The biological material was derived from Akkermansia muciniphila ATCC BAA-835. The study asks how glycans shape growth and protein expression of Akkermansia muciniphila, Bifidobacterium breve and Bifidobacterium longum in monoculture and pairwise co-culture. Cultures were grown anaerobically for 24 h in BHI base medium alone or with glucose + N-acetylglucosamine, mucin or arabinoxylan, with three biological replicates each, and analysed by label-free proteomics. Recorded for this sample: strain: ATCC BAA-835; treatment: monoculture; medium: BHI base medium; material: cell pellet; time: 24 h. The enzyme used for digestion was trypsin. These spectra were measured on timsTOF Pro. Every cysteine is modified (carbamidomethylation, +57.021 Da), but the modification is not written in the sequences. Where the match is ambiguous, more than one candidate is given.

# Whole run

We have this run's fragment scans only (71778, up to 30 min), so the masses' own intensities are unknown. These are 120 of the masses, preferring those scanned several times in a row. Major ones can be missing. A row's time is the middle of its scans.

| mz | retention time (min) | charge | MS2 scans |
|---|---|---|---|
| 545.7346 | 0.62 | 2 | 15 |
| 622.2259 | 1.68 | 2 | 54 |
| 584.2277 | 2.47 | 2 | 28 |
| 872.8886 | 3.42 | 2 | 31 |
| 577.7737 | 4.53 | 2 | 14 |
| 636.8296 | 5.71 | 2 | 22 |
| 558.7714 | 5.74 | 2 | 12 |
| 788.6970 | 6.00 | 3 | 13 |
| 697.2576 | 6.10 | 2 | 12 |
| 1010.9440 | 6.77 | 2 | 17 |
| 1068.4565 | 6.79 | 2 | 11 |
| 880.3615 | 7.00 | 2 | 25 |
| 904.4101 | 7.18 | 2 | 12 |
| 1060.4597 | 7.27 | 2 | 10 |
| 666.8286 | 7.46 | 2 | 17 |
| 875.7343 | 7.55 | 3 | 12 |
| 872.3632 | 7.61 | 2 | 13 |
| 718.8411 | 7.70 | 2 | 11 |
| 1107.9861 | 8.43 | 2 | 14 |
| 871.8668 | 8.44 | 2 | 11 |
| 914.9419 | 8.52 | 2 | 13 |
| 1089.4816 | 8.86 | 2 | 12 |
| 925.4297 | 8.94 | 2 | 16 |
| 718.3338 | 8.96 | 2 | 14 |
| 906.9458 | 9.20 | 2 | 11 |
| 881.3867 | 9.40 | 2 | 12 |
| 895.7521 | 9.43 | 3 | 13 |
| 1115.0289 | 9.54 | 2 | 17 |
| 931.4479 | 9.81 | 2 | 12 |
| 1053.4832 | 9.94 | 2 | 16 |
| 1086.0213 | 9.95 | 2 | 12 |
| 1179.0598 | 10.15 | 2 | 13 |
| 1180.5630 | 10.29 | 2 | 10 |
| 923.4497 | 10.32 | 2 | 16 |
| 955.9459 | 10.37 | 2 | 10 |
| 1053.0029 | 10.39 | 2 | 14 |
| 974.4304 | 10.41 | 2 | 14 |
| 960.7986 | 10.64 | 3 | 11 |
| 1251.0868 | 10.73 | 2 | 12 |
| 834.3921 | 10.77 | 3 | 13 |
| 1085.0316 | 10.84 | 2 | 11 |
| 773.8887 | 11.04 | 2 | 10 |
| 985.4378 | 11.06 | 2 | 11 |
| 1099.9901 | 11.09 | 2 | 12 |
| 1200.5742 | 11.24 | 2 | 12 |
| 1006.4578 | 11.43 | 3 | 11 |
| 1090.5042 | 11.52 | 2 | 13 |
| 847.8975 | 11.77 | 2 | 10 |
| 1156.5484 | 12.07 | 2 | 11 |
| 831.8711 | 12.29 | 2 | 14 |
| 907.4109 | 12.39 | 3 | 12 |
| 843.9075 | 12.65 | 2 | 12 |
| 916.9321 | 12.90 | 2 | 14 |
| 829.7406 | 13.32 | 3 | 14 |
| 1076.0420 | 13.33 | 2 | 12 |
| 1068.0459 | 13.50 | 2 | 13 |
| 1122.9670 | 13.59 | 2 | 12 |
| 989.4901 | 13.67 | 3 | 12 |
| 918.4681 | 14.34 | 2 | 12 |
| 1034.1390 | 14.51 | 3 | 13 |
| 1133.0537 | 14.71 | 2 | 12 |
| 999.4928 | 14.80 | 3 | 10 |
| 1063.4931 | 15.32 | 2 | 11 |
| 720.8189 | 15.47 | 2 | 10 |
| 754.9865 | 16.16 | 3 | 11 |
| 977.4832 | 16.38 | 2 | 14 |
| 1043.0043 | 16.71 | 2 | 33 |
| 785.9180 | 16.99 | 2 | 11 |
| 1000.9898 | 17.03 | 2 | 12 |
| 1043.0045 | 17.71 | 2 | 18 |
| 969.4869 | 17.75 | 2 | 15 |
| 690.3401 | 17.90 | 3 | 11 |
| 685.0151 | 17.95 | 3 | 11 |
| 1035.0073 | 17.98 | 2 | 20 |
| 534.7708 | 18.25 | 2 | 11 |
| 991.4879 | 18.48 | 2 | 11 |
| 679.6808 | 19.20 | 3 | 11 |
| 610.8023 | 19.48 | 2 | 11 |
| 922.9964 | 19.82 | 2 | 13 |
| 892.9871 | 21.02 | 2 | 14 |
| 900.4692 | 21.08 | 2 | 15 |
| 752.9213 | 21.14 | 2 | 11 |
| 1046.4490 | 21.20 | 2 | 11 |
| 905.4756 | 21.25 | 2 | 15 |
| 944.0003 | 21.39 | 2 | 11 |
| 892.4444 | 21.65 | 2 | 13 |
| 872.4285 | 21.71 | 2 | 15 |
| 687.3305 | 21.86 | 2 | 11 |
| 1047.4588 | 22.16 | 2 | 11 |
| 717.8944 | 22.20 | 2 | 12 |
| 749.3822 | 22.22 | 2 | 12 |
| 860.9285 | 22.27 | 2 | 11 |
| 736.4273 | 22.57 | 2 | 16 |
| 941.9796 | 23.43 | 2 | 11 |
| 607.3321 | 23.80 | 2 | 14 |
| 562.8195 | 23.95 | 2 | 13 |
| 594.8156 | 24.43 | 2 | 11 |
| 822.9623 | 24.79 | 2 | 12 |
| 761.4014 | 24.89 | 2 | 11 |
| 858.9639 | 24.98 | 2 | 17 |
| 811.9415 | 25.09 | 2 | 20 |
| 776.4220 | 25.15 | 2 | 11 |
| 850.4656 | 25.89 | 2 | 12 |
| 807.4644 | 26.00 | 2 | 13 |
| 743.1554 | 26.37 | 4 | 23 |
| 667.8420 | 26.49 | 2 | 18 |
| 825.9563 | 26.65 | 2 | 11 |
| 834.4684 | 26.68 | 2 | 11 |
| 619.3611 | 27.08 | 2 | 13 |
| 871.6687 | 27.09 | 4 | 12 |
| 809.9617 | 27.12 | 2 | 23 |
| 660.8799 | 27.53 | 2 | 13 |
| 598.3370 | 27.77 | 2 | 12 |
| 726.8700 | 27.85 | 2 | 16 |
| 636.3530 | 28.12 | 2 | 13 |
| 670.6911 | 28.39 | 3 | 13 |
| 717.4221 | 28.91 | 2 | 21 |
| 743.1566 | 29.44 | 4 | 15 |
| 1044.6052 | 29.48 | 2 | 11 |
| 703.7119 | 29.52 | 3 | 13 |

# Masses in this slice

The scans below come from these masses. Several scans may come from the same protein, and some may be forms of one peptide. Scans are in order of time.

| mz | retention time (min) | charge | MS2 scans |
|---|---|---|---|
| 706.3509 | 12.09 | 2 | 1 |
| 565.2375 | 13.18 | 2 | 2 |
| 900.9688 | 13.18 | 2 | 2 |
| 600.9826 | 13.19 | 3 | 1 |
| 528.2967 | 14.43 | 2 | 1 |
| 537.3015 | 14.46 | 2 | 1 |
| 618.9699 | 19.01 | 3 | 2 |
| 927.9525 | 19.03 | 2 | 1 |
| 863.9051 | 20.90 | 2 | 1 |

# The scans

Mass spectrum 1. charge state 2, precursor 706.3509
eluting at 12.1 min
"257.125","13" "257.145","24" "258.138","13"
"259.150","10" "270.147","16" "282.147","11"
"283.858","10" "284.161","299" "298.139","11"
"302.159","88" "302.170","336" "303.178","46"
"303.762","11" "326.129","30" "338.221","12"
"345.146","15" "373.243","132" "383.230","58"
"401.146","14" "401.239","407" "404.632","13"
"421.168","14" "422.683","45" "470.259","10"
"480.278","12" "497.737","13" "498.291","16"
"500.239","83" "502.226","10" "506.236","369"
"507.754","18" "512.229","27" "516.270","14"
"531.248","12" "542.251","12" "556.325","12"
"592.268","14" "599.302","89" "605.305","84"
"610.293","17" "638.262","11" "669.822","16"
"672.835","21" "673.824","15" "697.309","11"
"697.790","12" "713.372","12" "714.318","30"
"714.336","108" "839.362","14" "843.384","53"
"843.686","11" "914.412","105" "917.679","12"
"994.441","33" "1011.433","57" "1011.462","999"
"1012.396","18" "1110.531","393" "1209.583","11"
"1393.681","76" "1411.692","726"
Assignments: 284.161: b3-H2O | 298.139: internal PAE | 302.170: b3 | 326.129: internal GMH | 373.243: a4 | 383.230: b4-H2O | 401.239: b4 | 480.278: b5-H2O | 498.291: b5 | 500.239: y4 | 506.236: y9²⁺ | 599.302: y5 | 605.305: y11²⁺ | 610.293: b12-H2O²⁺ | 697.309: y6-NH3 | 714.336: y6 | 843.384: y7 | 914.412: y8 | 994.441: y9-NH3 | 1011.462: y9 | 1110.531: y10 | 1411.692: parent
Putative peptide: TTVVPAEDVGMHR, 0.99

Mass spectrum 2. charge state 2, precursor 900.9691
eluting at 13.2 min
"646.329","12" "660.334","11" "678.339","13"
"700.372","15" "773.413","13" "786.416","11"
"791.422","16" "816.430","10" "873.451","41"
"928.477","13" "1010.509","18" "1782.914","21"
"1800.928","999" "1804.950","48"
Assignments: 646.329: y5 | 660.334: b6-H2O | 678.339: b6 | 700.372: y12²⁺ | 773.413: b7-H2O | 786.416: y14²⁺ | 791.422: b7 | 816.430: y7 | 873.451: y8 | 928.477: b8 | 1010.509: y9 | 1800.928: parent
Putative peptide: TQATYLLHGAVSQQQR, 0.90

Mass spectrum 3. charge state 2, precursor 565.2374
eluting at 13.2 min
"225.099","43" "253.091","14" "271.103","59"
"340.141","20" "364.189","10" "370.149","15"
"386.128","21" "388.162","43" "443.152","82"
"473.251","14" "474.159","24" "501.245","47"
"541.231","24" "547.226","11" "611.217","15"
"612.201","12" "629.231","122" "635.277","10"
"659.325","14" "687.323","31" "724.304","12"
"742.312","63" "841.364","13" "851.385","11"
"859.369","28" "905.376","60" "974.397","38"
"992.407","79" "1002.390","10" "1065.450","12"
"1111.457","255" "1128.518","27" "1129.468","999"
Assignments: 225.099: b2 | 253.091: y2-H2O | 271.103: y2 | 364.189: internal SYL | 370.149: b3-H2O | 386.128: y3 | 388.162: b3 | 443.152: y4 | 473.251: a4 | 474.159: internal WGDD | 501.245: b4 | 611.217: y5-H2O | 629.231: y5 | 659.325: a5 | 687.323: b5 | 724.304: y6-H2O | 742.312: y6 | 841.364: b7-H2O | 859.369: b7 | 905.376: y7 | 974.397: b8 | 992.407: y8 | 1129.468: parent
Putative peptide: HSYLWGDDH, 0.99

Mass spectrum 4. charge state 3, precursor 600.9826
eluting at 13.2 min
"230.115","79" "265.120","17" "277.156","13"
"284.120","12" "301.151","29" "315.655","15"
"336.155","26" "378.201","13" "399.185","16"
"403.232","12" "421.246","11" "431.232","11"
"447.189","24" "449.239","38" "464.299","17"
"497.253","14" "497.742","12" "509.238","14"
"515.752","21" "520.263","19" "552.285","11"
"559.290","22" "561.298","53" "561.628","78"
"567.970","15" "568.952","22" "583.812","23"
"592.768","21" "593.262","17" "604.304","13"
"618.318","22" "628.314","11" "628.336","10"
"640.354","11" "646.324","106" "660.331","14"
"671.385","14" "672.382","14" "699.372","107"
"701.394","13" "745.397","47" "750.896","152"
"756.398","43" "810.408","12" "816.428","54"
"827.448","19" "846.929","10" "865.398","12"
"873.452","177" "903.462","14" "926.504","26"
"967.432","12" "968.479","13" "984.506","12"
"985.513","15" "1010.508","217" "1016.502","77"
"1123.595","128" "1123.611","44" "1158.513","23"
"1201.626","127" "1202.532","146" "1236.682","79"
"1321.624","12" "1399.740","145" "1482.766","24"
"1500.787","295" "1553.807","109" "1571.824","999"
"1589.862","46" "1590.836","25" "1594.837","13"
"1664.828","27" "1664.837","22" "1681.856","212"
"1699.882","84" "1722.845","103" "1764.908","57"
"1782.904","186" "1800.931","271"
Same neutral mass as scan 2, at another charge and at about the same time. The peaks in common include scan 2's y5, y7, y8 and y9.
Assignments: 230.115: b2 | 265.120: internal TY | 277.156: internal YL | 284.120: b3-NH3 | 301.151: b3 | 336.155: internal ATY | 378.201: internal TYL | 431.232: y3 | 449.239: internal ATYL | 520.263: b10-NH3²⁺ | 559.290: y4 | 628.314: y5-H2O | 646.324: y5 | 660.331: b6-H2O | 745.397: y6 | 750.896: y13²⁺ | 816.428: y7 | 873.452: y8 | 968.479: b9-NH3 | 985.513: b9 | 1010.508: y9 | 1123.595: y10 | 1236.682: y11 | 1399.740: y12 | 1482.766: y13-H2O | 1500.787: y13 | 1553.807: y14-H2O | 1571.824: y14 | 1681.856: y15-H2O | 1699.882: y15 | 1800.931: parent
Putative peptide: TQATYLLHGAVSQQQR, 0.99

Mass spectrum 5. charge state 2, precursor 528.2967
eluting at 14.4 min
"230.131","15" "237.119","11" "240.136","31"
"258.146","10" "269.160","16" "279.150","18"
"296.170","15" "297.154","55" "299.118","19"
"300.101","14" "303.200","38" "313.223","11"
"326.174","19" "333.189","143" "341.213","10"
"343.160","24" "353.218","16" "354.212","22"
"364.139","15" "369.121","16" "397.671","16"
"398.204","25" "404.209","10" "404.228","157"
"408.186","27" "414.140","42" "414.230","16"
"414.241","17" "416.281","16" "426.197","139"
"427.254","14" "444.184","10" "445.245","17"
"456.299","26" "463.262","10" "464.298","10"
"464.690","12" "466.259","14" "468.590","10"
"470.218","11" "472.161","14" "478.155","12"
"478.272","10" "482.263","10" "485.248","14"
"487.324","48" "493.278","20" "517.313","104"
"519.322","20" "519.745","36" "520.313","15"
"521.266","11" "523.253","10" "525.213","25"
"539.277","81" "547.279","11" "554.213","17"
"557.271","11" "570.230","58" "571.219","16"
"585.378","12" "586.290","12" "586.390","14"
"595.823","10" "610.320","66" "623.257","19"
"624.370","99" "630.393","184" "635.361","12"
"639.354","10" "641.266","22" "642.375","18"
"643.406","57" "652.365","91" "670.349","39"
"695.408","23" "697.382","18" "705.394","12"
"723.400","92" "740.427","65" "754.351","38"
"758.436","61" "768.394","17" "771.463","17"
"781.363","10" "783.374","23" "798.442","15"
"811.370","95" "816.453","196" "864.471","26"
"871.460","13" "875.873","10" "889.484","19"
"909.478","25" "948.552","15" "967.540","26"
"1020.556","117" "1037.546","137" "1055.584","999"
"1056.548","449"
Assignments: 240.136: b2 | 269.160: a3 | 279.150: b3-H2O | 297.154: b3 | 333.189: y2 | 398.204: a4 | 404.228: y3 | 408.186: b4-H2O | 426.197: b4 | 427.254: internal EILA | 517.313: y4 | 521.266: b5-H2O | 539.277: b5 | 624.370: a6 | 630.393: y5 | 652.365: b6 | 695.408: a7 | 705.394: b7-H2O | 723.400: b7 | 798.442: y7-H2O | 816.453: y7 | 909.478: b8 | 1055.584: parent
Putative peptide: [Glu->pyro-Glu]-EKGEILAWK, 0.70 / none of these, 0.30

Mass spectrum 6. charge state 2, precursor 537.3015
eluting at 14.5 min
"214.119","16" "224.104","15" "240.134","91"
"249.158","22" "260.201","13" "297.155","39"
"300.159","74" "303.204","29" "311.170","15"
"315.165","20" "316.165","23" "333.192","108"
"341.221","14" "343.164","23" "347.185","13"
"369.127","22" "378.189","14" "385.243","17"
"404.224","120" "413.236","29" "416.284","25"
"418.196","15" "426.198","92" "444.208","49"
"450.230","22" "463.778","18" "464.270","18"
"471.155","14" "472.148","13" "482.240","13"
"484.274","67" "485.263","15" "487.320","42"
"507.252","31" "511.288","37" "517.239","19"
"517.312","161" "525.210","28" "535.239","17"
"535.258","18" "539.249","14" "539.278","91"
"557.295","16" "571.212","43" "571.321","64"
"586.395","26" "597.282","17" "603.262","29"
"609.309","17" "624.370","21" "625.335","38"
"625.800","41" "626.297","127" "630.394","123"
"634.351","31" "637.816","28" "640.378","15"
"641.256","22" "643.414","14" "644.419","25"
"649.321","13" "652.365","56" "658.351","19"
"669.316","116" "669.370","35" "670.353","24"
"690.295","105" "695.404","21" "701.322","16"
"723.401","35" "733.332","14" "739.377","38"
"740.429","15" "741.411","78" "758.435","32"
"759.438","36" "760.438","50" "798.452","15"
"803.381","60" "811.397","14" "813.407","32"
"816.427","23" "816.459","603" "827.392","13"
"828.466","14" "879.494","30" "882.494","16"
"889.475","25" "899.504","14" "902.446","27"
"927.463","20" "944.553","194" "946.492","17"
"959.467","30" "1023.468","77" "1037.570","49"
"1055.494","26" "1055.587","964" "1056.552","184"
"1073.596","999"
Assignments: 240.134: b2-H2O | 297.155: b3-H2O | 315.165: b3 | 316.165: y2-NH3 | 333.192: y2 | 404.224: y3 | 413.236: internal GEIL | 426.198: b4-H2O | 444.208: b4 | 463.778: y8-H2O²⁺ | 464.270: y8-NH3²⁺ | 517.312: y4 | 539.278: b5-H2O | 557.295: b5 | 630.394: y5 | 652.365: b6-H2O | 723.401: b7-H2O | 741.411: b7 | 759.438: y6 | 798.452: y7-H2O | 816.459: y7 | 944.553: y8 | 1073.596: parent
Putative peptide: EKGEILAWK, 0.99
Probably mixed in: QGMDGVAIGVK (2+), giving 303.204: y3 | 416.284: y4 | 487.320: y5 | 586.395: y6 | 643.414: y7 | 758.435: y8 | 889.475: y9

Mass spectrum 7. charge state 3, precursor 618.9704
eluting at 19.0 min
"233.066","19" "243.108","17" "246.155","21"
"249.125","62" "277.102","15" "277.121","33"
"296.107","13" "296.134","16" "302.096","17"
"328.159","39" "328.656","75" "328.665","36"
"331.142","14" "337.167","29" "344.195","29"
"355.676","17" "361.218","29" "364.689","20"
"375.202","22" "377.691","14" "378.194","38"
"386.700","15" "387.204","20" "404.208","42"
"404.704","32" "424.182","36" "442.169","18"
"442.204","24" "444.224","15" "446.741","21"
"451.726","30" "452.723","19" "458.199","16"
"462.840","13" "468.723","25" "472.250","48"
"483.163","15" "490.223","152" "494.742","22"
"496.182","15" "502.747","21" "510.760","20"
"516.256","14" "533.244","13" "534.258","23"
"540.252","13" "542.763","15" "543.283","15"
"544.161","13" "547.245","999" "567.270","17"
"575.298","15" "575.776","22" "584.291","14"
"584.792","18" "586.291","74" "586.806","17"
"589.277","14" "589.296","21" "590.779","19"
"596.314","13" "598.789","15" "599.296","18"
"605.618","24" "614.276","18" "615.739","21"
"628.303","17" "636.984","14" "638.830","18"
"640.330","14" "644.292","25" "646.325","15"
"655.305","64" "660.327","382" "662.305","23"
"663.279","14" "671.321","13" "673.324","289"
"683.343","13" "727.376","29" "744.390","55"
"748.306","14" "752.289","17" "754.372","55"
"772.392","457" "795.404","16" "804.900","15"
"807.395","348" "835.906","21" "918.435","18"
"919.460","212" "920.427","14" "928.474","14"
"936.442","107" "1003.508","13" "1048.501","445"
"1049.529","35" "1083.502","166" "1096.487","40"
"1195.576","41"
Assignments: 243.108: internal QN | 246.155: y2 | 302.096: internal GDE | 328.159: b7-H2O²⁺ | 328.656: b7-NH3²⁺ | 337.167: b7²⁺ | 344.195: b4 | 375.202: y3 | 377.691: b8-H2O²⁺ | 386.700: b8²⁺ | 404.208: y7²⁺ | 424.182: internal FEF | 451.726: b9-NH3²⁺ | 468.723: y8²⁺ | 472.250: b5 | 490.223: y4 | 533.244: y9-H2O²⁺ | 547.245: y5 | 586.291: b6 | 589.277: b11-H2O²⁺ | 646.325: b12-NH3²⁺ | 655.305: b7-H2O | 660.327: y6 | 673.324: b7 | 683.343: b13²⁺ | 754.372: b8-H2O | 772.392: b8 | 807.395: y7 | 918.435: y8-H2O | 919.460: b9 | 936.442: y8 | 1048.501: b10 | 1083.502: y9 | 1195.576: b11
Putative peptide: KGGTQNSVFEFIGDEAR, 0.99

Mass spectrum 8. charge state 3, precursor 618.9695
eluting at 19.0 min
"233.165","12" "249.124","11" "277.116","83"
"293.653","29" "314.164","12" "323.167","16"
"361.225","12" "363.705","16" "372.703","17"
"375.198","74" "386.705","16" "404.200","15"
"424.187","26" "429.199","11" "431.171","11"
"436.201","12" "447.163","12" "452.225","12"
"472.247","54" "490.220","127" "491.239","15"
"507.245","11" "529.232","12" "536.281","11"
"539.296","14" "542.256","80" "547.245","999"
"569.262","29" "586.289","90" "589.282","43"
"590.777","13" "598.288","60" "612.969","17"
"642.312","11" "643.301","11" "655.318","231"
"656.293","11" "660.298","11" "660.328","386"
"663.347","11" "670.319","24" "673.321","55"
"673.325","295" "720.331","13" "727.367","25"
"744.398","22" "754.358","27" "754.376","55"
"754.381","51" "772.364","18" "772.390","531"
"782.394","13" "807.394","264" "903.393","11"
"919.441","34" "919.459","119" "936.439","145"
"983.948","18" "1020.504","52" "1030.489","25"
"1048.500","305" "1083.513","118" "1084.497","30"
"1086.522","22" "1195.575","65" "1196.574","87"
The same precursor as scan 7 and at about the same time. Shared peaks include scan 7's y3, y4, y5, y6, y7, y7²⁺, y8 and y9.
Assignments: 249.124: internal FE-CO | 277.116: internal FE | 293.653: b6²⁺ | 375.198: y3 | 386.705: b8²⁺ | 404.200: y7²⁺ | 424.187: internal FEF | 472.247: b5 | 490.220: y4 | 529.232: y5-H2O | 542.256: y9²⁺ | 547.245: y5 | 569.262: b6-NH3 | 586.289: b6 | 589.282: b11-H2O²⁺ | 598.288: b11²⁺ | 612.969: parent-H2O³⁺ | 642.312: y6-H2O | 643.301: y6-NH3 | 655.318: b7-H2O | 656.293: b7-NH3 | 660.328: y6 | 673.325: b7 | 744.398: a8 | 754.381: b8-H2O | 772.390: b8 | 807.394: y7 | 919.459: b9 | 936.439: y8 | 1020.504: a10 | 1030.489: b10-H2O | 1048.500: b10 | 1083.513: y9 | 1195.575: b11 | 1196.574: b11 M+1
Putative peptide: KGGTQNSVFEFIGDEAR, 0.99

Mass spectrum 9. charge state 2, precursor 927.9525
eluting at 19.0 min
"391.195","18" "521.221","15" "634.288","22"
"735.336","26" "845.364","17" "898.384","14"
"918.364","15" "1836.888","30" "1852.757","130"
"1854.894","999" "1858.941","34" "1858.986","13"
Assignments: 1854.894: parent
Putative peptide: KGGTQNSVFEFIGDEAR, 0.60 / none of these, 0.40

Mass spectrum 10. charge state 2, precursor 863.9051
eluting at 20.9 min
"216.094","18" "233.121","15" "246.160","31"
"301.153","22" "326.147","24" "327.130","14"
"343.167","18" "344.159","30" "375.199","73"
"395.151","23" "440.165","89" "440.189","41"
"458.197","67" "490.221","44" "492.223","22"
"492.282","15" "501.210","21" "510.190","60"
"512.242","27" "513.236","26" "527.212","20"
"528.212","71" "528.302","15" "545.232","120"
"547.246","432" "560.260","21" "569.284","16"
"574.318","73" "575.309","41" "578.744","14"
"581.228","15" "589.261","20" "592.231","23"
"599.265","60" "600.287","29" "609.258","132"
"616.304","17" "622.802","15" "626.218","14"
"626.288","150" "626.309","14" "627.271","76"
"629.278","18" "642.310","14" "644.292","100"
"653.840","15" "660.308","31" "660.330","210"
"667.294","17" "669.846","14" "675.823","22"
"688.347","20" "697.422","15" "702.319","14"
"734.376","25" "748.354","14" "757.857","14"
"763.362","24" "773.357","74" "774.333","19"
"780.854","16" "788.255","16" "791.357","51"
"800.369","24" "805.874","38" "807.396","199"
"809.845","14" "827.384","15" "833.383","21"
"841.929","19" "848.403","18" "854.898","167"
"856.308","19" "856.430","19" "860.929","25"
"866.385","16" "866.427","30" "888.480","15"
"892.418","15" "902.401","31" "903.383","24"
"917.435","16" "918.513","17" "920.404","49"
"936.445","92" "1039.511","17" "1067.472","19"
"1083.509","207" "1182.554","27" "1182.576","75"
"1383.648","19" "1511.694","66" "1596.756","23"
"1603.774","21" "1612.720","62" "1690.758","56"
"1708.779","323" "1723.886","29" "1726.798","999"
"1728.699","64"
Compared with scan 8, this peptide measures about 128.09 Da lighter. Recurring here: scan 8's y3, y4, y5, y6, y7, y8 and y9. Shifted by that mass: that scan's b5 to 344.159 (b4 here), b6 to 458.197 (b5 here), b7 to 545.232 (b6 here), b8 to 644.292 (b7 here), b9 to 791.357 (b8 here).
Assignments: 216.094: b3 | 246.160: y2 | 326.147: b4-H2O | 327.130: b4-NH3 | 344.159: b4 | 375.199: y3 | 440.189: b5-H2O | 458.197: b5 | 490.221: y4 | 527.212: b6-H2O | 528.212: b6-NH3 | 545.232: b6 | 547.246: y5 | 616.304: a7 | 626.288: b7-H2O | 626.309: y11-H2O²⁺ | 627.271: b7-NH3 | 642.310: y6-H2O | 644.292: b7 | 660.330: y6 | 773.357: b8-H2O | 774.333: b8-NH3 | 791.357: b8 | 807.396: y7 | 854.898: parent-H2O²⁺ | 892.418: a9 | 902.401: b9-H2O | 903.383: b9-NH3 | 920.404: b9 | 936.445: y8 | 1067.472: b10 | 1083.509: y9 | 1182.576: y10 | 1383.648: y12 | 1511.694: y13 | 1726.798: parent
Putative peptide: GGTQNSVFEFIGDEAR, 0.99

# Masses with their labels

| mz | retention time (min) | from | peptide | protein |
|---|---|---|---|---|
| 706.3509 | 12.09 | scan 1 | TTVVPAEDVGMHR | Uncharacterized protein (B2UQ44) |
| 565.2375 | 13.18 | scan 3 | HSYLWGDDH | Uncharacterized protein (B2UQ44) |
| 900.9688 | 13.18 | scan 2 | TQATYLLHGAVSQQQR | Uncharacterized protein (B2UQ44) |
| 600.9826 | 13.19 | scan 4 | TQATYLLHGAVSQQQR | Uncharacterized protein (B2UQ44) |
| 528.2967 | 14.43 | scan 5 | [Glu->pyro-Glu]-EKGEILAWK (uncertain) | Uncharacterized protein (B2UQ44), if the peptide is right |
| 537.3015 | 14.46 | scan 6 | EKGEILAWK | Uncharacterized protein (B2UQ44) |
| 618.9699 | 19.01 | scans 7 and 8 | KGGTQNSVFEFIGDEAR | Uncharacterized protein (B2UQ44) |
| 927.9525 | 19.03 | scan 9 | KGGTQNSVFEFIGDEAR (uncertain) | Uncharacterized protein (B2UQ44), if the peptide is right |
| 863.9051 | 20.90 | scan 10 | GGTQNSVFEFIGDEAR | Uncharacterized protein (B2UQ44) |

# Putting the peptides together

- Scans 1, 2, 3, 4, 6, 7, 8 and 10: 6 peptides of Uncharacterized protein (Amuc_0743, B2UQ44). These scans cover residues 53-81, 129-154 and 169-177 of its 177 residues. Scans 5 and 9 may belong here too.